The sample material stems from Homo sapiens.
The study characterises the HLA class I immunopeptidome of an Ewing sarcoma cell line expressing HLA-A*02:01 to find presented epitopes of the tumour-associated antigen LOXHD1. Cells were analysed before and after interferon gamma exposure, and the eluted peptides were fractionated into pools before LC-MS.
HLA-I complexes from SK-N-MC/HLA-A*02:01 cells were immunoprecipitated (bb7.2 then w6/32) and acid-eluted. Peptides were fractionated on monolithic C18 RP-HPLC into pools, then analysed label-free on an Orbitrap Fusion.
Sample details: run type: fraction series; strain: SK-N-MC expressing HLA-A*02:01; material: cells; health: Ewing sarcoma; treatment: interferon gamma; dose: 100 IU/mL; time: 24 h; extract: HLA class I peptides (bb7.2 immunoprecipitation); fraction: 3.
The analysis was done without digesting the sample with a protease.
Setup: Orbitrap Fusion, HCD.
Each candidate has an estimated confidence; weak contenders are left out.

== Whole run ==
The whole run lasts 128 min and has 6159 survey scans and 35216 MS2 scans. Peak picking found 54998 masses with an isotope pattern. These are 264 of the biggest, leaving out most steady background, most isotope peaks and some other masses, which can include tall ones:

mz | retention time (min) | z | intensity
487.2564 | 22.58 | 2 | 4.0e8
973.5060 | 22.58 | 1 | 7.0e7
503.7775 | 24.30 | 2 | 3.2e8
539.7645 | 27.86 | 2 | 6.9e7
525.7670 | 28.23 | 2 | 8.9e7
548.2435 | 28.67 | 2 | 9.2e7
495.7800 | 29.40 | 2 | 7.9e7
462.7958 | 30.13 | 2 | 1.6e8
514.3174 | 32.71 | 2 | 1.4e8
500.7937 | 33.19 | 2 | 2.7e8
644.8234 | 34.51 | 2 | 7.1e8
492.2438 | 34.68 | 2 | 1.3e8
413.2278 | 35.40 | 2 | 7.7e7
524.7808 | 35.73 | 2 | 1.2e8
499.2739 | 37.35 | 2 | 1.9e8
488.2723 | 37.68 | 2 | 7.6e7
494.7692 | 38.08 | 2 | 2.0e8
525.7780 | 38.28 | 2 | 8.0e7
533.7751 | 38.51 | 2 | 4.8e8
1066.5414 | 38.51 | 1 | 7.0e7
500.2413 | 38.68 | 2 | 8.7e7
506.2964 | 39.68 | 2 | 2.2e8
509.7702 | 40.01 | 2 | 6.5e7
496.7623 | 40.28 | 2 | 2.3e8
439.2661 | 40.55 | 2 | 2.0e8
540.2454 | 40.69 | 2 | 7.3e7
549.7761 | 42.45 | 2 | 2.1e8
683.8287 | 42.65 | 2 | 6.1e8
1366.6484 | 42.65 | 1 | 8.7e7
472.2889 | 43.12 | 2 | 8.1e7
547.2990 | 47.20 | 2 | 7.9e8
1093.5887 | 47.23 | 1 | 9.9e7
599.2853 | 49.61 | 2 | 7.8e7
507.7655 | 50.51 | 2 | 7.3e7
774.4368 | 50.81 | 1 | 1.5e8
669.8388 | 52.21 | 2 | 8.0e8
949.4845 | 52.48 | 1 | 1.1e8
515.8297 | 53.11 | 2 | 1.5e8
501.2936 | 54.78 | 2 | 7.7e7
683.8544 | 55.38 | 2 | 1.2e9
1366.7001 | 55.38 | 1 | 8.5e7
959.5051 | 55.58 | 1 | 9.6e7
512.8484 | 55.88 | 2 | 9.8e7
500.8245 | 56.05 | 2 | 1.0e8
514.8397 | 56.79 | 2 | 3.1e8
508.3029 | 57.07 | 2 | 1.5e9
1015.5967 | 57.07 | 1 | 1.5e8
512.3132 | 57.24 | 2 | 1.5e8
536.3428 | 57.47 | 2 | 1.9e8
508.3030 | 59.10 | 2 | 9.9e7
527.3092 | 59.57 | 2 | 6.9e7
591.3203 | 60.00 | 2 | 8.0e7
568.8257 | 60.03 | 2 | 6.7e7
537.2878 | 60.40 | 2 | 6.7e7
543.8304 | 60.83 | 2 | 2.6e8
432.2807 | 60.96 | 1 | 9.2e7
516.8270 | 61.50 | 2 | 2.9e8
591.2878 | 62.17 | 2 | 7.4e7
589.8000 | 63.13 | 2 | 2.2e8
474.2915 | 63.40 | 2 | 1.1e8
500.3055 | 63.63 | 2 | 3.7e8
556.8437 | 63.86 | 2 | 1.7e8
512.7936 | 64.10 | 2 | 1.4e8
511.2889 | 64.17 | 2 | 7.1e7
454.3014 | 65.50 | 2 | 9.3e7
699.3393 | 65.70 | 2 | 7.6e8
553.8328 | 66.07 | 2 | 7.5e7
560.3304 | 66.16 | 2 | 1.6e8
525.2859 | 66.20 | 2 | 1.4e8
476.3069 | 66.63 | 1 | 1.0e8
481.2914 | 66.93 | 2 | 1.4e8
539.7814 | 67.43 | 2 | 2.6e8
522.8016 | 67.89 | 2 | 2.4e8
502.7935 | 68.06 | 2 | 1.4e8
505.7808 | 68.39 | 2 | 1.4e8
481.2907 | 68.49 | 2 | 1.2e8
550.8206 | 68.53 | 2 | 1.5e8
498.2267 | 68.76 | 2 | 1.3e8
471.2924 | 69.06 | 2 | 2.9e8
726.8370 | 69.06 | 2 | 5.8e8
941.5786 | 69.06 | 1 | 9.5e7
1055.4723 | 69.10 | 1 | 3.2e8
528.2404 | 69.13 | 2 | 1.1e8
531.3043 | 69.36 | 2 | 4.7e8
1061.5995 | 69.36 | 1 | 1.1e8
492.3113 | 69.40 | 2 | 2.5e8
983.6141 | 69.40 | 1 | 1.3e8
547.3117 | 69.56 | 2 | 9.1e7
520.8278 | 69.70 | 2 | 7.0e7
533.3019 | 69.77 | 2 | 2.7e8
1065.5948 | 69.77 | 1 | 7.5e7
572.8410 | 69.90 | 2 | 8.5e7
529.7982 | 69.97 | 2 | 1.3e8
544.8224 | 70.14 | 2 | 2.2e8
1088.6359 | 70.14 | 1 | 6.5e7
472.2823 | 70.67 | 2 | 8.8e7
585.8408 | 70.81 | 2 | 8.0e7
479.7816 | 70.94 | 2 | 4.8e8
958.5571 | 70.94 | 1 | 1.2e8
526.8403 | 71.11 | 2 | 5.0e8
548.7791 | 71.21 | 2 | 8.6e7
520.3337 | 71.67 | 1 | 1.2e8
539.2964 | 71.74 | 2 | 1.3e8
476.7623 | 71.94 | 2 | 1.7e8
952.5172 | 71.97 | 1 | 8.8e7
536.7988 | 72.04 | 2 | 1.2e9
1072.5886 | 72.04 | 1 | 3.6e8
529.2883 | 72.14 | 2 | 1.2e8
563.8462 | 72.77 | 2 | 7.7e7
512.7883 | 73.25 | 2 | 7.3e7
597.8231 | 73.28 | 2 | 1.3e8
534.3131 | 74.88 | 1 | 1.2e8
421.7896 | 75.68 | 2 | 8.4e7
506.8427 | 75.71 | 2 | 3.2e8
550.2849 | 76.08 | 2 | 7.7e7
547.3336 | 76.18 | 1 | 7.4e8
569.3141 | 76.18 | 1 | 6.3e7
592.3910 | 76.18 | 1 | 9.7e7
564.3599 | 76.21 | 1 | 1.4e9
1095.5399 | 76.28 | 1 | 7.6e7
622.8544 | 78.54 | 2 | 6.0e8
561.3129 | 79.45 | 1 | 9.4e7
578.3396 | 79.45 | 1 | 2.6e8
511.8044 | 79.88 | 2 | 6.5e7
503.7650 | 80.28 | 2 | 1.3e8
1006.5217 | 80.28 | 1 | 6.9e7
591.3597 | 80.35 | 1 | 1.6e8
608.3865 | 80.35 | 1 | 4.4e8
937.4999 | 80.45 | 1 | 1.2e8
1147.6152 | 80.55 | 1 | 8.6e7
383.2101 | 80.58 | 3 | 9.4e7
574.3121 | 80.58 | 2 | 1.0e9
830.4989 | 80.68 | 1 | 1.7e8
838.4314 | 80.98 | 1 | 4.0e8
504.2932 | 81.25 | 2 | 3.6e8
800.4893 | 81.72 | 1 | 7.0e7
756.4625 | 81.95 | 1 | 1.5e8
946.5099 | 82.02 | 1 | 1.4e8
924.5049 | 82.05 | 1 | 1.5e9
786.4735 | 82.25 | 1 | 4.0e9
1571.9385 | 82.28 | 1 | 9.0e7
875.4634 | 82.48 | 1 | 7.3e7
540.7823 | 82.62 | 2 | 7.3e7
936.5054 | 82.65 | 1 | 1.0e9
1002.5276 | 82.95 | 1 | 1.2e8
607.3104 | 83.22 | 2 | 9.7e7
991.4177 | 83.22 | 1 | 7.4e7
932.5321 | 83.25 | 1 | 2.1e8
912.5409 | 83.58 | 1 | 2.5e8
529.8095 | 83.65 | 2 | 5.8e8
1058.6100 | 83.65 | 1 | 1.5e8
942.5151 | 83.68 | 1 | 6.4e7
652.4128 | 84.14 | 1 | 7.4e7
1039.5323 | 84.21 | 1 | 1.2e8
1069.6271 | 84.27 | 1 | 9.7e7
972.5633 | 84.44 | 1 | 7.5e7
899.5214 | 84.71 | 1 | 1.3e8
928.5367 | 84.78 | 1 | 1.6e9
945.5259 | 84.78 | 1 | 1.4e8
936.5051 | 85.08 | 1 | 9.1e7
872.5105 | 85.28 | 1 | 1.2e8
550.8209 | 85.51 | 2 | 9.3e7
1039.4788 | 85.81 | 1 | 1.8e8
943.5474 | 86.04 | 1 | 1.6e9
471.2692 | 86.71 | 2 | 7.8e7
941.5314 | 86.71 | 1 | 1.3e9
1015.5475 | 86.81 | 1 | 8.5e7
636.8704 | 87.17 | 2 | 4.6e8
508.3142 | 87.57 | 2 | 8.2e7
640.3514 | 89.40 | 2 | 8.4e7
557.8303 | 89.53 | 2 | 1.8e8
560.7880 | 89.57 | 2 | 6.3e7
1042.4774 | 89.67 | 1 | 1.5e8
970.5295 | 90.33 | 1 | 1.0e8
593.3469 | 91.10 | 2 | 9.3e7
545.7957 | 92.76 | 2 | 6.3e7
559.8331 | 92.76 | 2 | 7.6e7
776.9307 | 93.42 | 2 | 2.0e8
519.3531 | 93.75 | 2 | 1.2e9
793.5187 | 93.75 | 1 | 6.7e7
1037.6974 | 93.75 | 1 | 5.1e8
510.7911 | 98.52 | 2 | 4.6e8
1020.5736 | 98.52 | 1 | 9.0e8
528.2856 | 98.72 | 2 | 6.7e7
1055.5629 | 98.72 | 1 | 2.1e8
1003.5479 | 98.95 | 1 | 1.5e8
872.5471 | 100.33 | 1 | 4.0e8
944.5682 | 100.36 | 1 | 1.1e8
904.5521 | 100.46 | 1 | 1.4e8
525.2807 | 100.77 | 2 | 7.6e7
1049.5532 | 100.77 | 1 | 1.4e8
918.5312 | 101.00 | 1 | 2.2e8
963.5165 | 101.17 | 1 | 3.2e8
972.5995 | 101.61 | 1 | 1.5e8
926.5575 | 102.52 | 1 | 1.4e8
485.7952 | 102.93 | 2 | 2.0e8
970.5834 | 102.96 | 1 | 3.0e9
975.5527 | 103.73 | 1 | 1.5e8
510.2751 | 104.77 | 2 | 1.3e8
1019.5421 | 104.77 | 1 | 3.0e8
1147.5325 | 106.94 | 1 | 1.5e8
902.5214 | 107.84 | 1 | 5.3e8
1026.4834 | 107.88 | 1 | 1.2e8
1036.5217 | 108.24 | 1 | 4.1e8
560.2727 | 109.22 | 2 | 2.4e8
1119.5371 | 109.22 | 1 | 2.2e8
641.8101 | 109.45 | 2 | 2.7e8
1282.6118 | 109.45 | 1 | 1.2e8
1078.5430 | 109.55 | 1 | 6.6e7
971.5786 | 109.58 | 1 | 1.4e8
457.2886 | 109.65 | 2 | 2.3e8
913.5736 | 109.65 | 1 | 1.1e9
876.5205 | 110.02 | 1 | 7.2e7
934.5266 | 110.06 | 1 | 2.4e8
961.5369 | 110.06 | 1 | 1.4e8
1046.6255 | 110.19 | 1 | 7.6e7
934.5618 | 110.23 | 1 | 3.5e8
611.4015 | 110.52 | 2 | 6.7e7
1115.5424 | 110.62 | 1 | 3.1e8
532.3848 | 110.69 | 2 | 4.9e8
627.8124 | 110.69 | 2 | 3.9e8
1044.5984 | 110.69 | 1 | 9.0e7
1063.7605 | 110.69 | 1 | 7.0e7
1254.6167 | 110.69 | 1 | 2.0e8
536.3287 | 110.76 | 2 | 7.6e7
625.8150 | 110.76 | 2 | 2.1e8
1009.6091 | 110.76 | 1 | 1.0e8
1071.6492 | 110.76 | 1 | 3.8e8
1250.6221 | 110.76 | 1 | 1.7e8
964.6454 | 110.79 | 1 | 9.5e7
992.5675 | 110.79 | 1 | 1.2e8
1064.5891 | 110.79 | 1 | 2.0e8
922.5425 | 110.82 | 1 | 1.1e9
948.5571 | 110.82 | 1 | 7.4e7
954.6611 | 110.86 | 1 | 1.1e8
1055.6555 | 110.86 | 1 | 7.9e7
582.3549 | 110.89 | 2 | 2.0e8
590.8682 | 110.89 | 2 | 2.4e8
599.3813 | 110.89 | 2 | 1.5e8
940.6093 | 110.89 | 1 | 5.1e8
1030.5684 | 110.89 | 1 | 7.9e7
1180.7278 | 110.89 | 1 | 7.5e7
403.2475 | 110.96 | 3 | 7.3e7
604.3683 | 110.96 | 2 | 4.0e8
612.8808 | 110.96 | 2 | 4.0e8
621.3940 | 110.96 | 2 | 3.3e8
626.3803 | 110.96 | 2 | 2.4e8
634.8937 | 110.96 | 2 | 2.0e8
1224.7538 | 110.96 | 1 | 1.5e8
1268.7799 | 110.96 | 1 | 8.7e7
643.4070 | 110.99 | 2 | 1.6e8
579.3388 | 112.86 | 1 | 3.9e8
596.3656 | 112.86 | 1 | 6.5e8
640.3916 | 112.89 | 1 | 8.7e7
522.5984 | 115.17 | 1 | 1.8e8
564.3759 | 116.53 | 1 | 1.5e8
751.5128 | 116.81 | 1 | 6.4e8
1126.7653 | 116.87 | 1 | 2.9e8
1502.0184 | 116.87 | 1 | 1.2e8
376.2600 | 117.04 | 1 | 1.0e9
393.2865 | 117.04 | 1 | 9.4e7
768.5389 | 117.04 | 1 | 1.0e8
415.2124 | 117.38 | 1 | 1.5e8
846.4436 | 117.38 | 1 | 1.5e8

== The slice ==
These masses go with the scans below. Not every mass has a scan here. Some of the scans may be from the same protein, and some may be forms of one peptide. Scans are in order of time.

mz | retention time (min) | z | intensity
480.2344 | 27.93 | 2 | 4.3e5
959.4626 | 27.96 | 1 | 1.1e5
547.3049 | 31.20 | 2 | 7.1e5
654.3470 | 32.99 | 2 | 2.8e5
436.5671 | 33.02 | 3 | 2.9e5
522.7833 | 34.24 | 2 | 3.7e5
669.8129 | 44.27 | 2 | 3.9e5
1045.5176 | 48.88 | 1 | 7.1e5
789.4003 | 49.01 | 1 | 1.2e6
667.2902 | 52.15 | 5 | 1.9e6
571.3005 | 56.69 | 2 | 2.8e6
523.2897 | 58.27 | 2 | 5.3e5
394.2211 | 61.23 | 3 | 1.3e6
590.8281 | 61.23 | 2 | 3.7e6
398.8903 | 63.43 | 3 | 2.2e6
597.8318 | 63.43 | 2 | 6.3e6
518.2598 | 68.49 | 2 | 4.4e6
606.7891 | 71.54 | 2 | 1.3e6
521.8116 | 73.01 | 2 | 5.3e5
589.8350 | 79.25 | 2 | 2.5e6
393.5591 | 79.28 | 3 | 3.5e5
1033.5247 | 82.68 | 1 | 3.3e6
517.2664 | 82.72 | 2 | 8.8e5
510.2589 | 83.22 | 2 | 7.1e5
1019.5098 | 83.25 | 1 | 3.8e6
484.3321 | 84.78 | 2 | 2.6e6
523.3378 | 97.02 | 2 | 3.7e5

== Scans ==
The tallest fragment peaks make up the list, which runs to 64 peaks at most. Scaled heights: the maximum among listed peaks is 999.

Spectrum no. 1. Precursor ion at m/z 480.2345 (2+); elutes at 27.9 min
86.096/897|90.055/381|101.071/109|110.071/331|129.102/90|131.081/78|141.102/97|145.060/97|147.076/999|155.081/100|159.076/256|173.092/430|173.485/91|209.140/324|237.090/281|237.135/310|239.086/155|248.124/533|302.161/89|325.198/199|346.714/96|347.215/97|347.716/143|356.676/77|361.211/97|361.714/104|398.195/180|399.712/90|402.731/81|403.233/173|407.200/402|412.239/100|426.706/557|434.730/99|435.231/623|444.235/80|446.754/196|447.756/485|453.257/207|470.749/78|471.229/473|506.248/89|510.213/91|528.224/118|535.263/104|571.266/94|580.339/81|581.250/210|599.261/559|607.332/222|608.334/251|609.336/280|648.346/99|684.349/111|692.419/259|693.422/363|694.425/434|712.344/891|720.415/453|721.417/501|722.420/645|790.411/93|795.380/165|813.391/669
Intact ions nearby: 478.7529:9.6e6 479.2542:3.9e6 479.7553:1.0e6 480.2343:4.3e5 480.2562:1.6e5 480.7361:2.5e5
What each peak is: {"86.096": "imm(L/I)", "90.055": "y(1)", "110.071": "imm(H)", "131.081": "internal SA-CO", "145.060": "internal GS", "147.076": "y(2)", "159.076": "internal SA", "209.140": "a(2)", "237.135": "b(2)", "248.124": "y(3)", "356.676": "b(7)^2", "361.211": "y(4)", "398.195": "b(8)-H2O^2", "407.200": "b(8)^2", "426.706": "b(9)-H2O^2", "471.229": "prec-H2O^2", "510.213": "b(5)-H2O", "528.224": "b(5)", "535.263": "b(6)-CH4SO", "571.266": "a(6)", "581.250": "b(6)-H2O", "599.261": "b(6)", "648.346": "b(7)-CH4SO", "684.349": "a(7)", "712.344": "b(7)", "795.380": "b(8)-H2O", "813.391": "b(8)"}
ID: HVM(ox)GSALTGA (confident)
From: Coiled-coil-helix-coiled-coil-helix domain-containing protein 10, mitochondrial (CHCHD10, Q8WYQ3)
Probable second peptide in the scan: APRQPGLM(ox)A, 2+, precursor 478.75. Ions: y(2) 237.090, b(3) 325.198, b(4) 453.257, b(6) 607.332, b(7) 720.415

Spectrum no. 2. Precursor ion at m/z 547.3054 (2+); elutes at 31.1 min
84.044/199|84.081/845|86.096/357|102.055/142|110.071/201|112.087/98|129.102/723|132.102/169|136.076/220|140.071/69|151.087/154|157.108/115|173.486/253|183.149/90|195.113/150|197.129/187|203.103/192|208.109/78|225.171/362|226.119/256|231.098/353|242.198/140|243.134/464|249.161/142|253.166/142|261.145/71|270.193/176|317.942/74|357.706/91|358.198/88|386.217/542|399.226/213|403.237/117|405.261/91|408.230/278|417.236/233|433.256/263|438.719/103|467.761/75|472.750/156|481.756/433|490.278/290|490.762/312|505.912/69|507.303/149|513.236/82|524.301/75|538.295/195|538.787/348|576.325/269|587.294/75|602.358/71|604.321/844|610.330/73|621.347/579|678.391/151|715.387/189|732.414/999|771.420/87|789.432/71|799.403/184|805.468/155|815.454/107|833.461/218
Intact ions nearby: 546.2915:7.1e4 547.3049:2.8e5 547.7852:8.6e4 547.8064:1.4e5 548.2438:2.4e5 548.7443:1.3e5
What each peak is: {"84.044": "imm(E-H2O)", "84.081": "imm(K-NH3)", "86.096": "imm(L/I)", "102.055": "imm(E)", "112.087": "imm(R-NH3)", "132.102": "y(1)", "136.076": "imm(Y)", "203.103": "internal TE-CO", "231.098": "internal TE", "242.198": "a(2)", "243.134": "y(2)-H2O", "253.166": "b(2)-NH3", "261.145": "y(2)", "270.193": "b(2)", "357.706": "b(6)-H2O^2", "358.198": "b(6)-NH3^2", "405.261": "a(3)", "408.230": "b(7)-H2O^2", "417.236": "b(7)^2", "433.256": "b(3)", "472.750": "b(8)-H2O^2", "481.756": "b(8)^2", "490.278": "b(4)", "538.295": "prec-H2O^2", "538.787": "prec-NH3^2", "576.325": "a(5)", "587.294": "b(5)-NH3", "604.321": "b(5)", "715.387": "b(6)-NH3", "732.414": "b(6)", "805.468": "a(7)", "815.454": "b(7)-H2O", "833.461": "b(7)"}
ID: RIYGNKTEL (confident)
From: Ethanolamine kinase 1 (ETNK1, Q9HBU6)

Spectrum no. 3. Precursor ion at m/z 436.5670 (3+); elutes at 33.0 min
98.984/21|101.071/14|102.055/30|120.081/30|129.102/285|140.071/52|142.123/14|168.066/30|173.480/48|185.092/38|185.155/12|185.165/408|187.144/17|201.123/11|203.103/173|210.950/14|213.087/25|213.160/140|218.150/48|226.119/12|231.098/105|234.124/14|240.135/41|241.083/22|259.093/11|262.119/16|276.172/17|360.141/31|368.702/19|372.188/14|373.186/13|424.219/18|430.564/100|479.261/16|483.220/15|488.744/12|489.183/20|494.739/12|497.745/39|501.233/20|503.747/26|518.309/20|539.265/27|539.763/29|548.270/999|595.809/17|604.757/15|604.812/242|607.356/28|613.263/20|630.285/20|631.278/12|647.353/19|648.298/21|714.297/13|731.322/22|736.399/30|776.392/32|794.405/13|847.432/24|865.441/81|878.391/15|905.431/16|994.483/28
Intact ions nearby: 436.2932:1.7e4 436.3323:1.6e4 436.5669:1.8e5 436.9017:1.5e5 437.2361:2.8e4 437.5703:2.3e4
What each peak is: {"102.055": "imm(E)", "120.081": "imm(F)", "185.165": "a(2)", "201.123": "y(2)-NH3", "203.103": "internal TE-CO", "213.087": "internal TE-H2O", "213.160": "b(2)", "218.150": "y(2)", "231.098": "internal TE", "234.124": "internal NF-CO", "240.135": "y(4)^2", "241.083": "internal EE-H2O", "259.093": "internal EE", "262.119": "internal NF", "276.172": "internal FK", "360.141": "internal TEE", "368.702": "y(6)^2", "372.188": "internal EKN", "424.219": "y(7)-H2O^2", "430.564": "prec-H2O^3", "479.261": "y(4)", "488.744": "y(8)-H2O^2", "489.183": "internal TEEE", "497.745": "y(8)^2", "501.233": "internal EEKN", "518.309": "internal KNFK", "539.265": "y(9)-H2O^2", "539.763": "y(9)-H2O^2 13C", "548.270": "y(9)^2", "595.809": "y(10)-H2O^2", "604.812": "y(10)^2", "607.356": "y(5)", "736.399": "y(6)", "847.432": "y(7)-H2O", "865.441": "y(7)", "994.483": "y(8)"}
ID: VITEEEKNFKA (confident)
From: Large ribosomal subunit protein eL13 (RPL13, P26373)

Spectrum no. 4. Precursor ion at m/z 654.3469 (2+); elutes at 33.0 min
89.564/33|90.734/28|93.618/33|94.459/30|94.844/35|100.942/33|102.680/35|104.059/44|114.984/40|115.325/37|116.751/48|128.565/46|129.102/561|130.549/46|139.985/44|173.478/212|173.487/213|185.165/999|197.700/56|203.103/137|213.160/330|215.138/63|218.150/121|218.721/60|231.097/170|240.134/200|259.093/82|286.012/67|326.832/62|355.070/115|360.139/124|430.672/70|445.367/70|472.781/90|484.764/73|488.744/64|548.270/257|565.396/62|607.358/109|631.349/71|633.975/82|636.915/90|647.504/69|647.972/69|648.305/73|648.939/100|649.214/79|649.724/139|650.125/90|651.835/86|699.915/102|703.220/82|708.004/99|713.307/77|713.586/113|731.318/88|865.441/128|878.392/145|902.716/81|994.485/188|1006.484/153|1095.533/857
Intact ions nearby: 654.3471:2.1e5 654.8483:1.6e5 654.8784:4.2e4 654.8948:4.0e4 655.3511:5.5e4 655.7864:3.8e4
The same neutral mass as scan 3, in a different charge state and at about the same time. Recurring here: that scan's b(2), y(2), y(5), y(7), y(8) and y(9)^2.
What each peak is: {"185.165": "a(2)", "213.160": "b(2)", "218.150": "y(2)", "360.139": "internal TEE", "488.744": "y(8)-H2O^2", "548.270": "y(9)^2", "607.358": "y(5)", "865.441": "y(7)", "994.485": "y(8)", "1095.533": "y(9)"}
ID: VITEEEKNFKA (confident)
From: Large ribosomal subunit protein eL13 (RPL13, P26373)

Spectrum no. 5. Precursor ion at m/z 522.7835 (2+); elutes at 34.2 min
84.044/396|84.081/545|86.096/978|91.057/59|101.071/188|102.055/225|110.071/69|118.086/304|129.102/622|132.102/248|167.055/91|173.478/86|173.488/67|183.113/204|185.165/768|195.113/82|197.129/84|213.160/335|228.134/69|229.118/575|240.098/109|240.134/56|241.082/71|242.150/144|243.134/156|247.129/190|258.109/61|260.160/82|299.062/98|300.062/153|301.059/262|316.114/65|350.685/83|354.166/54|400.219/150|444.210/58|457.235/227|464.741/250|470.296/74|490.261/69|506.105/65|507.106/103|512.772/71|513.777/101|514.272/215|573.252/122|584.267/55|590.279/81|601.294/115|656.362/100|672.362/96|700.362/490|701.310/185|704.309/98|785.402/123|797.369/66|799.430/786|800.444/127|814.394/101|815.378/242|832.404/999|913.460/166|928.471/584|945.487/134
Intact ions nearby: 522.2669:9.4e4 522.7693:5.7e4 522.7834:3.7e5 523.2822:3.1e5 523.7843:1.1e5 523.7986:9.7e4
What each peak is: {"84.044": "imm(E-H2O)", "84.081": "imm(K-NH3)", "86.096": "imm(L/I)", "101.071": "imm(Q)", "102.055": "imm(E)", "132.102": "y(1)", "185.165": "a(2)", "213.160": "b(2)", "240.098": "internal EQ-H2O", "242.150": "y(2)-H2O", "243.134": "y(2)-NH3", "258.109": "internal EQ", "260.160": "y(2)", "316.114": "internal EGE", "444.210": "internal KEGE", "457.235": "b(8)^2", "470.296": "b(4)", "513.777": "prec-H2O^2", "514.272": "prec-NH3^2", "656.362": "b(6)", "704.309": "y(6)", "785.402": "b(7)", "814.394": "y(7)-H2O", "815.378": "y(7)-NH3", "832.404": "y(7)", "913.460": "b(8)", "945.487": "y(8)"}
ID: VIKEGEEQL (confident)
From: DNA-directed RNA polymerase II subunit RPB2 (POLR2B, P30876)

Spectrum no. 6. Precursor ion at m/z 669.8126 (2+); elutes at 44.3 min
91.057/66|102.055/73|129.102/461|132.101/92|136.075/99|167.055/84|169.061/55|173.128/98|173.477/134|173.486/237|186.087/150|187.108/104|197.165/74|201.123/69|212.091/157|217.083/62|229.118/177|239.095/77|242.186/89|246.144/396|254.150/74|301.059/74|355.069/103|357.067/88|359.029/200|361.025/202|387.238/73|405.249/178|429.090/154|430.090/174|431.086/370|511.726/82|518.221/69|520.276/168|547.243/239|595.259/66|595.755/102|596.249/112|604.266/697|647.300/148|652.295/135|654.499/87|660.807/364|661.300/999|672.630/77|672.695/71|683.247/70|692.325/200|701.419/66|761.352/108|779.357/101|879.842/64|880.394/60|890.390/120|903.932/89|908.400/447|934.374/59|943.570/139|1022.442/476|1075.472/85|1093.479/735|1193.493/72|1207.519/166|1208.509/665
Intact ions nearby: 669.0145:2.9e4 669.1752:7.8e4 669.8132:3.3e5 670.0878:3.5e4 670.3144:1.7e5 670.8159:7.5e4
What each peak is: {"102.055": "imm(E)", "132.101": "y(1)", "136.075": "imm(Y)", "186.087": "internal NA", "217.083": "internal SE", "229.118": "y(2)-NH3", "242.186": "b(2)", "246.144": "y(2)", "387.238": "b(3)-H2O", "405.249": "b(3)", "511.726": "b(9)^2", "520.276": "b(4)", "547.243": "b(10)^2", "595.259": "b(11)-H2O^2", "595.755": "b(11)-NH3^2", "604.266": "b(11)^2", "647.300": "y(6)", "660.807": "prec-H2O^2", "661.300": "prec-NH3^2", "692.325": "b(6)", "761.352": "b(7)-H2O", "779.357": "b(7)", "890.390": "b(8)-H2O", "908.400": "b(8)", "934.374": "y(9)", "1022.442": "b(9)", "1075.472": "b(10)-H2O", "1093.479": "b(10)", "1193.493": "y(11)-NH3", "1207.519": "b(11)"}
ID: KLYDGDSENANL (confident)
From: Cubilin (CUBN, O60494)

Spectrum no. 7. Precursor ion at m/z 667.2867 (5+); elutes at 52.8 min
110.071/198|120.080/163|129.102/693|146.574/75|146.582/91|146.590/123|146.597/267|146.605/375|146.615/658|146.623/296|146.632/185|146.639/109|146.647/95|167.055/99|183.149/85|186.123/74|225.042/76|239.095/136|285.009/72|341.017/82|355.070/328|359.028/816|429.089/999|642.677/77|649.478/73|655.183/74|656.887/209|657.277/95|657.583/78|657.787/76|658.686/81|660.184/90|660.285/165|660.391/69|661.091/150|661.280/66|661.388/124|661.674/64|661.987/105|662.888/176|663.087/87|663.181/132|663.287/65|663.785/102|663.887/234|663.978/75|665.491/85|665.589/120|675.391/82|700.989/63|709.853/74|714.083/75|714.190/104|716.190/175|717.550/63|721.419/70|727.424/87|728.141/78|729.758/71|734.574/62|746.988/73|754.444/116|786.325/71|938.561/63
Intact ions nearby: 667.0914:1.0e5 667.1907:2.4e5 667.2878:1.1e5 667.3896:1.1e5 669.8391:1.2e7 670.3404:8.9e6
What each peak is: nothing assigned
ID: unknown

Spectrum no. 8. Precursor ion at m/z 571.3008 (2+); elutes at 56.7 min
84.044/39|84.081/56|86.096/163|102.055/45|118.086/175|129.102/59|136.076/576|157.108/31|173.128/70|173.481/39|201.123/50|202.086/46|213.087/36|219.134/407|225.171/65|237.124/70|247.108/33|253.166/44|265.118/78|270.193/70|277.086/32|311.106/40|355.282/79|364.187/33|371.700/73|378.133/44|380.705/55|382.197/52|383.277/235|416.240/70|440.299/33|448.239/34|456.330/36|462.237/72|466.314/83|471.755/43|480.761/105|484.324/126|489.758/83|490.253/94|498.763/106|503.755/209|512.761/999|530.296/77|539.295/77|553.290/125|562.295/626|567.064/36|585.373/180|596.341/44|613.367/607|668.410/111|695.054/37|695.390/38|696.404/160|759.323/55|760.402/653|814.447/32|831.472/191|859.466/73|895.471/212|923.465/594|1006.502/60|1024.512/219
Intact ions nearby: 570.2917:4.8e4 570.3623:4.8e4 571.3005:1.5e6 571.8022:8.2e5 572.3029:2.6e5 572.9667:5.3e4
What each peak is: {"84.044": "imm(E-H2O)", "86.096": "imm(L/I)", "102.055": "imm(E)", "118.086": "y(1)", "136.076": "imm(Y)", "201.123": "y(2)-H2O", "219.134": "y(2)", "237.124": "internal YT-CO", "247.108": "internal YT-H2O", "253.166": "b(2)-NH3", "265.118": "internal YT", "270.193": "b(2)", "277.086": "internal EM(ox)", "311.106": "internal M(ox)Y", "355.282": "a(3)", "364.187": "y(3)-H2O", "371.700": "b(6)-H2O^2", "378.133": "internal TEM(ox)", "380.705": "b(6)^2", "382.197": "y(3)", "383.277": "b(3)", "456.330": "a(4)", "462.237": "b(7)^2", "466.314": "b(4)-H2O", "484.324": "b(4)", "503.755": "b(8)-H2O^2", "512.761": "b(8)^2", "562.295": "prec-H2O^2", "585.373": "a(5)", "596.341": "b(5)-NH3", "613.367": "b(5)", "696.404": "b(6)-CH4SO", "759.323": "y(6)", "760.402": "b(6)", "859.466": "b(7)-CH4SO", "895.471": "a(7)", "923.465": "b(7)", "1006.502": "b(8)-H2O", "1024.512": "b(8)"}
ID: RLITEM(ox)YTV (confident)
From: Sp110 nuclear body protein (SP110, Q9HB58)

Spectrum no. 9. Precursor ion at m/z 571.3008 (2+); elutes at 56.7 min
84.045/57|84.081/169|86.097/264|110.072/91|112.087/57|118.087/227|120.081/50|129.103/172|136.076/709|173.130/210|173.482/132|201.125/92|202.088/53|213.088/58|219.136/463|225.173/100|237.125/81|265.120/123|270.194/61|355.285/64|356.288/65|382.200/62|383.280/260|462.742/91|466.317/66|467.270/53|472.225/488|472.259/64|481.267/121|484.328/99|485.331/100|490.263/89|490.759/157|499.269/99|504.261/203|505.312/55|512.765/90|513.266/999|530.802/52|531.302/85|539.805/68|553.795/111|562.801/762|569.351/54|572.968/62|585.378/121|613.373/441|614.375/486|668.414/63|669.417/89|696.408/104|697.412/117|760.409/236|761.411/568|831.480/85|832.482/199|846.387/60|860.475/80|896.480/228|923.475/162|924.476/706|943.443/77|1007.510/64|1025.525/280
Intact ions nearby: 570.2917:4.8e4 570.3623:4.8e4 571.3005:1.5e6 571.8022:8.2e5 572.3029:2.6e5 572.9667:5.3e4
The same precursor as scan 8 and at about the same time. Shared peaks include that scan's b(4), b(5), b(6), b(7), b(8)^2, y(1), y(2) and y(3).
What each peak is: {"84.045": "imm(E-H2O)", "86.097": "imm(L/I)", "112.087": "imm(R-NH3)", "118.087": "y(1)", "136.076": "imm(Y)", "201.125": "y(2)-H2O", "219.136": "y(2)", "270.194": "b(2)", "355.285": "a(3)", "382.200": "y(3)", "383.280": "b(3)", "466.317": "b(4)-H2O", "484.328": "b(4)", "512.765": "b(8)^2", "585.378": "a(5)", "613.373": "b(5)", "696.408": "b(6)-CH4SO", "760.409": "b(6)", "923.475": "b(7)"}
ID: RLITEM(ox)YTV (confident)
From: Sp110 nuclear body protein (SP110, Q9HB58)

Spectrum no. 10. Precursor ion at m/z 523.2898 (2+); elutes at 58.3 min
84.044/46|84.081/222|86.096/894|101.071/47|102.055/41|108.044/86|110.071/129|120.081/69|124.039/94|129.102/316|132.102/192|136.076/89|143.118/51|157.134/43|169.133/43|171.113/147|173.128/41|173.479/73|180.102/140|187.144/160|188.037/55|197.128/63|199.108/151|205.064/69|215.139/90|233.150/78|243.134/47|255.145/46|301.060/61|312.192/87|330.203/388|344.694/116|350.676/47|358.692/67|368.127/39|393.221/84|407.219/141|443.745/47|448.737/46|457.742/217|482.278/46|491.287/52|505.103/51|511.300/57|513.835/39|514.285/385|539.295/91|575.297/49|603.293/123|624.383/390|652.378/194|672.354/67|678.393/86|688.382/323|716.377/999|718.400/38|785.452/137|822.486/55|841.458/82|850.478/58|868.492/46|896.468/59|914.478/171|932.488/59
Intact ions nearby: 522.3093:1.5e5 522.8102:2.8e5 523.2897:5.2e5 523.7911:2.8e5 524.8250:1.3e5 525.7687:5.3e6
What each peak is: {"84.044": "imm(E-H2O)", "86.096": "imm(L/I)", "102.055": "imm(E)", "132.102": "y(1)", "143.118": "internal GL-CO", "171.113": "internal GL", "197.128": "b(2)-CH4SO", "199.108": "internal PT", "215.139": "y(2)-H2O", "233.150": "y(2)", "312.192": "y(3)-H2O", "330.203": "y(3)", "358.692": "b(6)^2", "407.219": "b(7)^2", "448.737": "b(8)-H2O^2", "457.742": "b(8)^2", "491.287": "prec-CH4SO^2", "514.285": "prec-H2O^2", "539.295": "b(5)-CH4SO", "575.297": "a(5)", "603.293": "b(5)", "652.378": "b(6)-CH4SO", "688.382": "a(6)", "716.377": "b(6)", "785.452": "y(7)", "850.478": "b(8)-CH4SO", "868.492": "y(8)-CH4SO", "896.468": "b(8)-H2O", "914.478": "b(8)", "932.488": "y(8)"}
ID: LM(ox)ERGLPTL (confident)
From: T-complex protein 11-like protein 2 (TCP11L2, Q8N4U5)

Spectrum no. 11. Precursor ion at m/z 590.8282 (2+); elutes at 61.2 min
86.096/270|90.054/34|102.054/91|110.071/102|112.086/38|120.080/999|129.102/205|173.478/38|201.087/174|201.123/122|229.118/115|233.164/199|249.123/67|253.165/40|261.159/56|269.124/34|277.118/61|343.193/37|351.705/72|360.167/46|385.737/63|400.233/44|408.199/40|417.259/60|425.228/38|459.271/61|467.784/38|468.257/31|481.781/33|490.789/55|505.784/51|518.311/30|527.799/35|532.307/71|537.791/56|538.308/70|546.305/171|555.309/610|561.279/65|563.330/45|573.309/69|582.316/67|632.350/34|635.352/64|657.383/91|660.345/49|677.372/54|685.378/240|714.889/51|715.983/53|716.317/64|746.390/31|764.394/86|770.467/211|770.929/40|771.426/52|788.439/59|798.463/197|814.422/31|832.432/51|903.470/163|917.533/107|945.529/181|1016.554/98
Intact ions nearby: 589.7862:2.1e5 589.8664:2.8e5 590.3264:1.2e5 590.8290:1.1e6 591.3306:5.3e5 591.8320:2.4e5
What each peak is: {"86.096": "imm(L/I)", "90.054": "y(1)", "102.054": "imm(E)", "112.086": "imm(R-NH3)", "120.080": "imm(F)", "201.087": "y(2)-H2O", "233.164": "a(2)", "249.123": "internal FE-CO", "261.159": "b(2)", "277.118": "internal FE", "343.193": "b(5)-NH3^2", "351.705": "b(5)^2", "400.233": "b(3)-NH3", "417.259": "b(3)", "481.781": "b(7)^2", "518.311": "a(4)", "537.791": "b(8)-NH3^2", "546.305": "b(4)", "582.316": "prec-NH3^2", "635.352": "y(5)", "685.378": "b(5)-NH3", "746.390": "y(6)-H2O", "764.394": "y(6)", "798.463": "b(6)-NH3", "903.470": "y(7)-NH3", "945.529": "b(7)-NH3", "1016.554": "y(8)-NH3"}
ID: FLRERLFEA (confident)
From: DNA-directed RNA polymerase II subunit RPB2 (POLR2B, P30876)

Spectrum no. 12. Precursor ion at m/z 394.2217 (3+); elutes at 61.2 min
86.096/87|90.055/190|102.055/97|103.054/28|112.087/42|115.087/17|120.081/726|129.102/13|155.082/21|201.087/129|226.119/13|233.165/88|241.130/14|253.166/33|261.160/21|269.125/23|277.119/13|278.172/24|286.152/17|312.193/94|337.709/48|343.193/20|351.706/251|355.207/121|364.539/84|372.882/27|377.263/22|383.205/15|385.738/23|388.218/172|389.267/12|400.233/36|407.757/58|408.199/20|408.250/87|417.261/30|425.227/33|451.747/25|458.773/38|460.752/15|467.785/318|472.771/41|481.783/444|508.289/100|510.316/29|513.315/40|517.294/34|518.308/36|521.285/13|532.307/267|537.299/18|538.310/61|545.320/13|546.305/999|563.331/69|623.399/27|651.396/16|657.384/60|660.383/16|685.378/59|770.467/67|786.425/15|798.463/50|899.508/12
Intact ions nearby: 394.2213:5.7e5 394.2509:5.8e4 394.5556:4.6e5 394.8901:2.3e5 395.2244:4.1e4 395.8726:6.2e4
Same neutral mass as scan 11, in a different charge state and at about the same time. Recurring here: that scan's b(2), b(3), b(4), b(5)^2, b(7)^2 and y(1).
What each peak is: {"86.096": "imm(L/I)", "90.055": "y(1)", "102.055": "imm(E)", "112.087": "imm(R-NH3)", "120.081": "imm(F)", "201.087": "y(2)-H2O", "233.165": "a(2)", "261.160": "b(2)", "277.119": "internal FE", "286.152": "internal RE", "343.193": "b(5)-NH3^2", "351.706": "b(5)^2", "388.218": "prec-H2O^3", "389.267": "a(3)", "400.233": "b(3)-NH3", "408.250": "b(6)^2", "417.261": "b(3)", "451.747": "y(7)-H2O^2", "460.752": "y(7)^2", "481.783": "b(7)^2", "508.289": "y(8)-H2O^2", "517.294": "y(8)^2", "518.308": "a(4)", "537.299": "b(8)-H2O^2", "546.305": "b(4)", "685.378": "b(5)-NH3", "798.463": "b(6)-NH3"}
ID: FLRERLFEA (confident)
From: DNA-directed RNA polymerase II subunit RPB2 (POLR2B, P30876)

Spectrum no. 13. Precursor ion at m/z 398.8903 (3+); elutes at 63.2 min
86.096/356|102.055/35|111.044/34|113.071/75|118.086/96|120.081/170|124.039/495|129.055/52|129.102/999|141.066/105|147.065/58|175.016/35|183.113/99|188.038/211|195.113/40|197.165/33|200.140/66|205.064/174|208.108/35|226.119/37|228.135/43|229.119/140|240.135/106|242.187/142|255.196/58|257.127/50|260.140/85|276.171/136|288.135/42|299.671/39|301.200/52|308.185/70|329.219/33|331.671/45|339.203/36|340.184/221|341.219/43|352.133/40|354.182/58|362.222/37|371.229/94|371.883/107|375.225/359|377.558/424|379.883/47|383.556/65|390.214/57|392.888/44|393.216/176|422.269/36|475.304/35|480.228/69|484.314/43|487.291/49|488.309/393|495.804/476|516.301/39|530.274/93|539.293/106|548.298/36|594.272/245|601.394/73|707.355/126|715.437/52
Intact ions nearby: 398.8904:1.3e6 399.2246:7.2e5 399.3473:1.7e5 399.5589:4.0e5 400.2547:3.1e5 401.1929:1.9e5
What each peak is: {"86.096": "imm(L/I)", "102.055": "imm(E)", "118.086": "y(1)", "120.081": "imm(F)", "141.066": "b(2)-CH4SO", "200.140": "internal NL-CO", "205.064": "b(2)", "228.135": "internal NL", "229.119": "y(2)-H2O", "242.187": "internal LK", "276.171": "internal FK", "288.135": "b(3)-CH4SO", "301.200": "y(5)^2", "341.219": "internal NLL", "352.133": "b(3)", "354.182": "b(6)^2", "371.229": "internal LKE", "375.225": "y(3)", "377.558": "prec-CH4SO^3", "379.883": "y(9)^3", "390.214": "internal FKN", "392.888": "prec-H2O^3", "393.216": "prec-NH3^3", "422.269": "y(7)^2", "480.228": "b(4)", "484.314": "internal LLKE", "487.291": "y(8)-NH3^2", "488.309": "y(4)", "495.804": "y(8)^2", "530.274": "b(5)-CH4SO", "539.293": "b(9)^2", "594.272": "b(5)", "601.394": "y(5)", "707.355": "b(6)", "715.437": "y(6)"}
ID: GM(ox)FKNLLKEV (confident)
From: DNA-directed RNA polymerase II subunit RPB2 (POLR2B, P30876)

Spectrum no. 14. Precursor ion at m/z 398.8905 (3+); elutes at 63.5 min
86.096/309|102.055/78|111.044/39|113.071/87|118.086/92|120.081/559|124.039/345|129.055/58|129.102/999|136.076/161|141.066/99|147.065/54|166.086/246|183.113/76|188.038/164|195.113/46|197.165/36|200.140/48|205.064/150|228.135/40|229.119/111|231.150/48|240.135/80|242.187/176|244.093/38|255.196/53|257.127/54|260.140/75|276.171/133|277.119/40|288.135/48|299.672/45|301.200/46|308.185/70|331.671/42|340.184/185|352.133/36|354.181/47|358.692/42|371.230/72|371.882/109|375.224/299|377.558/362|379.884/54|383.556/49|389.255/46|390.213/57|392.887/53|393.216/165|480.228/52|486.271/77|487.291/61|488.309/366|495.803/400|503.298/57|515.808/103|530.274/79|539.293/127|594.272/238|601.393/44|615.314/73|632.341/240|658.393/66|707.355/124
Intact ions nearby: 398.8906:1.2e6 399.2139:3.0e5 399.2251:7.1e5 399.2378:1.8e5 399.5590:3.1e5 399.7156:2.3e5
The same precursor as scan 13 and at about the same time. The peaks in common include that scan's b(9)^2, y(1), y(3), y(4), y(5), y(5)^2, y(8)^2 and y(9)^3.
What each peak is: {"86.096": "imm(L/I)", "102.055": "imm(E)", "118.086": "y(1)", "120.081": "imm(F)", "141.066": "b(2)-CH4SO", "205.064": "b(2)", "229.119": "y(2)-H2O", "288.135": "b(3)-CH4SO", "301.200": "y(5)^2", "352.133": "b(3)", "354.181": "b(6)^2", "371.230": "internal LKE", "375.224": "y(3)", "377.558": "prec-CH4SO^3", "379.884": "y(9)^3", "390.213": "internal FKN", "392.887": "prec-H2O^3", "393.216": "prec-NH3^3", "480.228": "b(4)", "487.291": "y(8)-NH3^2", "488.309": "y(4)", "495.803": "y(8)^2", "503.298": "internal FKNL", "530.274": "b(5)-CH4SO", "539.293": "b(9)^2", "594.272": "b(5)", "601.393": "y(5)", "707.355": "b(6)"}
ID: GM(ox)FKNLLKEV (confident)
From: DNA-directed RNA polymerase II subunit RPB2 (POLR2B, P30876)

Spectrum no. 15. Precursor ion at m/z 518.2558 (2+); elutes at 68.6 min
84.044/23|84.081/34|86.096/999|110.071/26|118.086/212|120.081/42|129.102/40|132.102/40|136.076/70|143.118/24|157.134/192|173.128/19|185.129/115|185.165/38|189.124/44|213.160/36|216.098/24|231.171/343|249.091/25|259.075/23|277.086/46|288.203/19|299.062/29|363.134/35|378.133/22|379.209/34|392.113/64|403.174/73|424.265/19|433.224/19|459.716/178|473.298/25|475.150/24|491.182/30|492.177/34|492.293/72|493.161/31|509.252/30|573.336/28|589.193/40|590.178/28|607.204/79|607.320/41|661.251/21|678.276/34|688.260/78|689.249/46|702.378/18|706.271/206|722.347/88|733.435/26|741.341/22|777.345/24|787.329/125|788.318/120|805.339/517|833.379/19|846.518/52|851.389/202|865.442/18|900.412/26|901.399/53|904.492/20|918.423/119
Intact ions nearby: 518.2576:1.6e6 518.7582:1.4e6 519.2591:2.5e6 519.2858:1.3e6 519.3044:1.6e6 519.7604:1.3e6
What each peak is: {"84.044": "imm(E-H2O)", "86.096": "imm(L/I)", "118.086": "y(1)", "213.160": "y(2)-H2O", "216.098": "b(2)", "231.171": "y(2)", "249.091": "internal TM(ox)", "259.075": "internal M(ox)E-H2O", "277.086": "internal M(ox)E", "363.134": "b(3)", "378.133": "internal TM(ox)E", "392.113": "internal M(ox)ED", "475.150": "b(4)-NH3", "491.182": "internal M(ox)EDV", "492.177": "b(4)", "493.161": "internal TM(ox)ED", "509.252": "prec-H2O^2", "589.193": "b(5)-H2O", "590.178": "b(5)-NH3", "607.204": "b(5)", "678.276": "a(6)", "688.260": "b(6)-H2O", "689.249": "b(6)-NH3", "706.271": "b(6)", "741.341": "b(7)-CH4SO", "777.345": "a(7)", "787.329": "b(7)-H2O", "788.318": "b(7)-NH3", "805.339": "b(7)", "900.412": "b(8)-H2O", "901.399": "b(8)-NH3", "918.423": "b(8)"}
ID: NTM(ox)EDVVLV (confident)
From: Ethanolamine kinase 1 (ETNK1, Q9HBU6)
Probable second peptide in the scan: ALEDDGFRL, 2+, precursor 518.26. Ions: y(1) 132.102, b(2) 185.129, y(2) 288.203, y(4) 492.293, y(5) 607.320, y(6) 722.347, y(7) 851.389

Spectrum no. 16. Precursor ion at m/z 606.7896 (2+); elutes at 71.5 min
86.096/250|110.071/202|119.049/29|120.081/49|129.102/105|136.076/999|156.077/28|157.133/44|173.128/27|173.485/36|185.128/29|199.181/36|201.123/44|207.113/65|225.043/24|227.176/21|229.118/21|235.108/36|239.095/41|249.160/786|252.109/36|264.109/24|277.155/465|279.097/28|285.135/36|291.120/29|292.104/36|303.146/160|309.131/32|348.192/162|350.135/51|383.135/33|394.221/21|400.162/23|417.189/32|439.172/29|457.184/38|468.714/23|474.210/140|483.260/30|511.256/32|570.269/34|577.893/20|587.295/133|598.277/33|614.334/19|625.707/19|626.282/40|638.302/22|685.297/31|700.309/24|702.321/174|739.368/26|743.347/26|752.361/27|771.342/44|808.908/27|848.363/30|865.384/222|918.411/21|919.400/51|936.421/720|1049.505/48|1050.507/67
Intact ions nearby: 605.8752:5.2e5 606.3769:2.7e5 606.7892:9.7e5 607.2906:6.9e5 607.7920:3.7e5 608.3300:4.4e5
What each peak is: {"86.096": "imm(L/I)", "110.071": "imm(H)", "120.081": "imm(F)", "136.076": "imm(Y)", "157.133": "internal LA-CO", "185.128": "internal LA", "201.123": "internal DI-CO", "207.113": "internal AY-CO", "229.118": "internal DI", "235.108": "internal AY", "249.160": "a(2)", "252.109": "internal NH", "277.155": "b(2)", "279.097": "internal YD", "285.135": "y(2)-H2O", "303.146": "y(2)", "309.131": "internal GNH", "348.192": "b(3)", "350.135": "internal AYD", "400.162": "y(3)-NH3", "417.189": "y(3)", "457.184": "y(4)-NH3", "468.714": "y(8)^2", "474.210": "y(4)", "483.260": "a(4)", "511.256": "b(4)", "570.269": "y(5)-NH3", "587.295": "y(5)", "598.277": "prec-NH3^2", "626.282": "b(5)", "685.297": "y(6)-NH3", "702.321": "y(6)", "739.368": "b(6)", "848.363": "y(7)-NH3", "865.384": "y(7)", "918.411": "y(8)-H2O", "919.400": "y(8)-NH3", "936.421": "y(8)", "1049.505": "y(9)"}
ID: YLAYDIGNHF (confident)
From: Ethanolamine kinase 1 (ETNK1, Q9HBU6)

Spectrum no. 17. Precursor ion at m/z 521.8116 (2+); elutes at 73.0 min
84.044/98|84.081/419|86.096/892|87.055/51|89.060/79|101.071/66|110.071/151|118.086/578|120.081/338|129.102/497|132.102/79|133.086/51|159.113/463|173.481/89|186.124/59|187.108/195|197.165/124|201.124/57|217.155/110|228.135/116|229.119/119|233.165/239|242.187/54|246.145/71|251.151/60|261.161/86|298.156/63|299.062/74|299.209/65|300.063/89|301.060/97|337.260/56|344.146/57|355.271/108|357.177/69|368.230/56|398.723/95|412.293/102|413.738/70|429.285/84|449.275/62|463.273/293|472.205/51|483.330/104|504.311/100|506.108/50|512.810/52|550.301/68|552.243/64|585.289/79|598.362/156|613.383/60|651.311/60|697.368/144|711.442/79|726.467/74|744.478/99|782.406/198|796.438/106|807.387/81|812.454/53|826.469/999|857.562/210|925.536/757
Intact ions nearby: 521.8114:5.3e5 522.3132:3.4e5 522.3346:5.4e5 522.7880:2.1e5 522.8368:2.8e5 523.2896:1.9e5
What each peak is: {"84.081": "imm(K-NH3)", "86.096": "imm(L/I)", "118.086": "y(1)", "201.124": "internal DL-CO", "217.155": "y(2)", "229.119": "internal DL", "233.165": "b(5)-H2O^2", "242.187": "b(2)", "337.260": "b(3)-H2O", "344.146": "internal DLD", "355.271": "b(3)", "357.177": "internal LGAD", "412.293": "b(4)", "413.738": "b(8)^2", "463.273": "b(9)^2", "483.330": "b(5)", "512.810": "prec-H2O^2", "598.362": "b(6)", "711.442": "b(7)", "826.469": "b(8)", "925.536": "b(9)"}
ID: KILGADLDVV (confident)
From: NADPH--cytochrome P450 reductase (POR, P16435)

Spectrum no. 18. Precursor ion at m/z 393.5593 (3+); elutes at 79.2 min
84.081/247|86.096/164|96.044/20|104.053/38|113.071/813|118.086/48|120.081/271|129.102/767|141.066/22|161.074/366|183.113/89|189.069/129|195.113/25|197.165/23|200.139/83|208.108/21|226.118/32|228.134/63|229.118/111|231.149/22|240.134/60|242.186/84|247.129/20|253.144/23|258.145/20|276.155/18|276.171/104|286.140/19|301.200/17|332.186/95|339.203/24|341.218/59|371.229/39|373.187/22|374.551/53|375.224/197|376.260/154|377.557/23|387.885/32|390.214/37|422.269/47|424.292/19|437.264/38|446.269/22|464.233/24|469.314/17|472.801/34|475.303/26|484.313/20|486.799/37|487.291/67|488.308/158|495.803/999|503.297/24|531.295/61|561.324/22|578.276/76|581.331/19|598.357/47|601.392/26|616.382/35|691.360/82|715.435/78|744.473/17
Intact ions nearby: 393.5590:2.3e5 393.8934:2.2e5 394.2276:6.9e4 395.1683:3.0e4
Compared with scan 13, this peptide measures about 15.99 Da lighter. Shared peaks include that scan's y(1), y(3), y(4), y(5), y(5)^2, y(6), y(7)^2 and y(8)^2. Moved by the same mass, divided by the ion's charge: that scan's b(2) to 189.069, b(4) to 464.233, b(5) to 578.276, b(6) to 691.360, b(9)^2 to 531.295.
What each peak is: {"84.081": "imm(K-NH3)", "86.096": "imm(L/I)", "104.053": "imm(M)", "118.086": "y(1)", "120.081": "imm(F)", "161.074": "a(2)", "189.069": "b(2)", "200.139": "internal NL-CO", "228.134": "internal NL", "229.118": "y(2)-H2O", "240.134": "internal KE-H2O", "242.186": "internal LK", "247.129": "y(2)", "258.145": "internal KE", "276.171": "internal FK", "301.200": "y(5)^2", "341.218": "internal NLL", "371.229": "internal LKE", "374.551": "y(9)^3", "375.224": "y(3)", "387.885": "prec-NH3^3", "390.214": "internal FKN", "422.269": "y(7)^2", "464.233": "b(4)", "469.314": "internal KNLL", "484.313": "internal LLKE", "486.799": "y(8)-H2O^2", "487.291": "y(8)-NH3^2", "488.308": "y(4)", "495.803": "y(8)^2", "503.297": "internal FKNL", "531.295": "b(9)^2", "561.324": "y(9)^2", "578.276": "b(5)", "601.392": "y(5)", "691.360": "b(6)", "715.435": "y(6)"}
ID: GMFKNLLKEV (confident)
From: DNA-directed RNA polymerase II subunit RPB2 (POLR2B, P30876)

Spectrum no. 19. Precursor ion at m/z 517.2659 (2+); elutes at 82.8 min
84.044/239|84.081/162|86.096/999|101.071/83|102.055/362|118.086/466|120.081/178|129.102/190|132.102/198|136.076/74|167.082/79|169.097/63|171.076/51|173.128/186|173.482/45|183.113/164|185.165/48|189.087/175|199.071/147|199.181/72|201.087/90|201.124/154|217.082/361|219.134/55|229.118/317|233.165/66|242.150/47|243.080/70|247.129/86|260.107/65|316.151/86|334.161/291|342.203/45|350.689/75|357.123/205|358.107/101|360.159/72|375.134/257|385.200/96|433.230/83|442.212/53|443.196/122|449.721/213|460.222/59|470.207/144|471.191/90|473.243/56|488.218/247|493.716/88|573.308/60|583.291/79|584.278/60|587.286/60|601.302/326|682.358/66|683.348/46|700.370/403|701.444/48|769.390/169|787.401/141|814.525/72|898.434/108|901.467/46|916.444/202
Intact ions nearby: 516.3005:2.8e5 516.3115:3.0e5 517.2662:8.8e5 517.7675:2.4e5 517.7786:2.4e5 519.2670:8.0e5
What each peak is: {"84.044": "imm(E-H2O)", "86.096": "imm(L/I)", "101.071": "a(1)", "102.055": "imm(E)", "118.086": "y(1)", "189.087": "internal SE-CO", "199.071": "internal SE-H2O", "217.082": "internal SE", "229.118": "y(2)-H2O", "243.080": "b(2)-NH3", "247.129": "y(2)", "260.107": "b(2)", "316.151": "y(3)-H2O", "334.161": "y(3)", "342.203": "internal DII", "357.123": "b(3)-H2O", "358.107": "b(3)-NH3", "360.159": "internal MDI", "375.134": "b(3)", "433.230": "y(4)", "460.222": "a(4)", "470.207": "b(4)-H2O", "471.191": "b(4)-NH3", "473.243": "internal MDII", "488.218": "b(4)", "573.308": "a(5)", "583.291": "b(5)-H2O", "584.278": "b(5)-NH3", "601.302": "b(5)", "682.358": "b(6)-H2O", "683.348": "b(6)-NH3", "700.370": "b(6)", "769.390": "b(7)-H2O", "787.401": "b(7)", "898.434": "b(8)-H2O", "916.444": "b(8)"}
ID: QMDIIVSEV (confident)
From: DNA-directed RNA polymerase II subunit RPB2 (POLR2B, P30876)

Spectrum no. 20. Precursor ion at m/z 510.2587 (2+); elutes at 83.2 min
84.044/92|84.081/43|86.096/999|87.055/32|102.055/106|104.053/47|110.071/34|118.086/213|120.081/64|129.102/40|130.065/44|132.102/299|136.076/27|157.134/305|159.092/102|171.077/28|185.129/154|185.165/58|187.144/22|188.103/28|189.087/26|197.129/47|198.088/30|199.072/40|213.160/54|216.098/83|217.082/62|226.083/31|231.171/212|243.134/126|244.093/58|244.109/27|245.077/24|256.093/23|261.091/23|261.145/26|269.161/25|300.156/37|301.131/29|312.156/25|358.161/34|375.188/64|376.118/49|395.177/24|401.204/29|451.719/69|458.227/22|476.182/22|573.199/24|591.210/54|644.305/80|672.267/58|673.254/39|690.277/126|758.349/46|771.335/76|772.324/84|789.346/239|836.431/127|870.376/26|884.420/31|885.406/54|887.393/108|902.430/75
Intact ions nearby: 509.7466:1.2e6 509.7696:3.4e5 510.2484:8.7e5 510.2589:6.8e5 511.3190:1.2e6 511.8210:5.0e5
Relative to scan 15, this peptide measures about 15.99 Da lighter. The peaks in common include that scan's b(2), y(1) and y(2). Shifted by that mass: scan 15's b(4) to 476.182, b(5) to 591.210, b(6) to 690.277, b(7) to 789.346, b(8) to 902.430.
What each peak is: {"84.044": "imm(E-H2O)", "86.096": "imm(L/I)", "87.055": "a(1)", "102.055": "imm(E)", "104.053": "imm(M)", "118.086": "y(1)", "188.103": "a(2)", "198.088": "b(2)-H2O", "199.072": "b(2)-NH3", "213.160": "y(2)-H2O", "216.098": "b(2)", "217.082": "internal ED-CO", "231.171": "y(2)", "245.077": "internal ED", "261.091": "internal ME", "376.118": "internal MED", "476.182": "b(4)", "573.199": "b(5)-H2O", "591.210": "b(5)", "672.267": "b(6)-H2O", "673.254": "b(6)-NH3", "690.277": "b(6)", "771.335": "b(7)-H2O", "772.324": "b(7)-NH3", "789.346": "b(7)", "884.420": "b(8)-H2O", "885.406": "b(8)-NH3", "902.430": "b(8)"}
ID: NTMEDVVLV (confident)
From: Ethanolamine kinase 1 (ETNK1, Q9HBU6)
Probable second peptide in the scan: ALDTGWNEL, 2+, precursor 509.75. Ions: y(1) 132.102, b(2) 185.129, y(2) 261.145, b(3) 300.156, y(3) 375.188, b(4) 401.204, b(5) 458.227, b(6) 644.305, b(7) 758.349, b(8) 887.393

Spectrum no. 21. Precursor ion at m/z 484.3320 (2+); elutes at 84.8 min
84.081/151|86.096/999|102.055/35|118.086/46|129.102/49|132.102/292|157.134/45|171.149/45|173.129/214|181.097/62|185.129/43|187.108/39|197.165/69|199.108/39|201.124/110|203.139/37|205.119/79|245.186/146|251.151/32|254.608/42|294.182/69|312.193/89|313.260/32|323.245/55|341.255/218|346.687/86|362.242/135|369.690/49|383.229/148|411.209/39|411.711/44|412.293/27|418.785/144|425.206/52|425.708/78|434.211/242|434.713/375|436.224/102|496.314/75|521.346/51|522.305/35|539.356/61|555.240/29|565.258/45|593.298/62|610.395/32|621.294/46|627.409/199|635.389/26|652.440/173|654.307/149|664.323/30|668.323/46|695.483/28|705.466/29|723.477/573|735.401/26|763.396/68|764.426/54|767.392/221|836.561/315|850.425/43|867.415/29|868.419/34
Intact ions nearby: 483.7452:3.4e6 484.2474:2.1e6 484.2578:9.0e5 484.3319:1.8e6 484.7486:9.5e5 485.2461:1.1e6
What each peak is: {"84.081": "imm(K-NH3)", "86.096": "imm(L/I)", "132.102": "y(1)", "157.134": "internal LA-CO", "181.097": "internal PT-H2O", "185.129": "internal LA", "199.108": "internal PT", "245.186": "y(2)", "294.182": "internal IPT-H2O", "312.193": "internal IPT", "313.260": "a(3)", "323.245": "b(3)-H2O", "341.255": "b(3)", "362.242": "b(7)^2", "383.229": "internal PTLA", "418.785": "b(8)^2", "496.314": "internal PTLAL", "521.346": "b(5)-H2O", "539.356": "b(5)", "627.409": "y(6)", "652.440": "b(6)", "695.483": "a(7)", "705.466": "b(7)-H2O", "723.477": "b(7)", "836.561": "b(8)"}
ID: KVIPTLALL (confident)
From: Thioredoxin domain-containing protein 9 (TXNDC9, O14530)

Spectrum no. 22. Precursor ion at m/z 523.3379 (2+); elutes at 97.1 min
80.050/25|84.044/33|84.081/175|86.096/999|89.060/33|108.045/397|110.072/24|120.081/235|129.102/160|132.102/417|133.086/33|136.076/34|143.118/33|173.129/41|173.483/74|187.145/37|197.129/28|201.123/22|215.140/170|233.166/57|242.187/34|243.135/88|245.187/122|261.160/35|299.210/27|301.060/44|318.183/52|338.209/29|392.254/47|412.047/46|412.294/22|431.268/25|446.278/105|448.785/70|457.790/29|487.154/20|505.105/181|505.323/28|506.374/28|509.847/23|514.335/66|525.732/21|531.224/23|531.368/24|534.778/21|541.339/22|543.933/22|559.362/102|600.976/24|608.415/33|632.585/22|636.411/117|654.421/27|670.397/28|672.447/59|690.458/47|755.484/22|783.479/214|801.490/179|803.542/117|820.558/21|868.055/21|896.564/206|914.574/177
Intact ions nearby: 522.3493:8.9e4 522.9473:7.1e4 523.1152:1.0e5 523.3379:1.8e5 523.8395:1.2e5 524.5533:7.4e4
What each peak is: {"84.044": "imm(E-H2O)", "84.081": "imm(K-NH3)", "86.096": "imm(L/I)", "120.081": "imm(F)", "132.102": "y(1)", "215.140": "a(2)", "233.166": "internal IF-CO", "242.187": "internal IK", "243.135": "b(2)", "245.187": "y(2)", "261.160": "internal IF", "299.210": "internal IKG", "318.183": "internal GIF", "338.209": "b(3)-H2O", "392.254": "y(3)", "412.294": "internal IIKG", "431.268": "internal GIFL", "446.278": "internal KGIF", "448.785": "b(8)-H2O^2", "457.790": "b(8)^2", "514.335": "prec-H2O^2", "541.339": "b(5)", "636.411": "b(6)-H2O", "654.421": "b(6)", "690.458": "y(6)", "783.479": "b(7)-H2O", "801.490": "b(7)", "803.542": "y(7)", "896.564": "b(8)-H2O", "914.574": "b(8)"}
ID: EIIKGIFLL (confident)
From: Serine/threonine-protein phosphatase 4 regulatory subunit 3A (PPP4R3A, Q6IN85)

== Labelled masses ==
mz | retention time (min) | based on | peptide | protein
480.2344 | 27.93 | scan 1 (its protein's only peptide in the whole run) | HVM(ox)GSALTGA | CHCHD10 (rests on one peptide)
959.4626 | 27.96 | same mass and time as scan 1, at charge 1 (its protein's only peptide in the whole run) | HVM(ox)GSALTGA | CHCHD10 (rests on one peptide)
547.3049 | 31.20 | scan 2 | RIYGNKTEL | ETNK1
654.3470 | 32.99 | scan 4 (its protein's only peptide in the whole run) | VITEEEKNFKA | RPL13 (rests on one peptide)
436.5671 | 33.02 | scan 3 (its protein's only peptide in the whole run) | VITEEEKNFKA | RPL13 (rests on one peptide)
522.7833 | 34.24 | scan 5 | VIKEGEEQL | POLR2B
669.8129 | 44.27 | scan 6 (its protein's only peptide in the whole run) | KLYDGDSENANL | CUBN (rests on one peptide)
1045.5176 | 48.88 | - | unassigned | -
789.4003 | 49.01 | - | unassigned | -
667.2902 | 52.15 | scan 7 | unassigned | -
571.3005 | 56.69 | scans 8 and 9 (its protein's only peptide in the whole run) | RLITEM(ox)YTV | SP110 (rests on one peptide)
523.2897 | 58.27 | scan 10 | LM(ox)ERGLPTL | TCP11L2
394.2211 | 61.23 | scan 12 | FLRERLFEA | POLR2B
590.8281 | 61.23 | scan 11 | FLRERLFEA | POLR2B
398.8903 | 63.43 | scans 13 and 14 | GM(ox)FKNLLKEV | POLR2B
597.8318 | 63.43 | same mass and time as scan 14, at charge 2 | GM(ox)FKNLLKEV | POLR2B
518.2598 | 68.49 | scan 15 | NTM(ox)EDVVLV | ETNK1
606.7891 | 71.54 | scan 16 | YLAYDIGNHF | ETNK1
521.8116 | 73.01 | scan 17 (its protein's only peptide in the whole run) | KILGADLDVV | POR (rests on one peptide)
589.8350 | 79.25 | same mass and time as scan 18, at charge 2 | GMFKNLLKEV | POLR2B
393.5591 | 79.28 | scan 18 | GMFKNLLKEV | POLR2B
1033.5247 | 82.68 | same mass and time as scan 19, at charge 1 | QMDIIVSEV | POLR2B
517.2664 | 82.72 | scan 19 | QMDIIVSEV | POLR2B
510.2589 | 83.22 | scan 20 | NTMEDVVLV | ETNK1
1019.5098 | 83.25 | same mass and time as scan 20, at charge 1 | NTMEDVVLV | ETNK1
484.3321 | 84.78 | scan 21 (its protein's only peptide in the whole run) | KVIPTLALL | TXNDC9 (rests on one peptide)
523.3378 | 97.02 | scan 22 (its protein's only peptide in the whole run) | EIIKGIFLL | PPP4R3A (rests on one peptide)

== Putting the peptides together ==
- Scans 2, 15, 16 and 20: 3 peptides of Ethanolamine kinase 1 (ETNK1, Q9HBU6). These scans cover residues 158-175 and 337-346 of its 452 residues.
- Scans 5, 11, 12, 13, 14, 18 and 19: 4 peptides of DNA-directed RNA polymerase II subunit RPB2 (POLR2B, P30876). These scans cover residues 132-140, 406-415, 593-601 and 1102-1110 of its 1174 residues.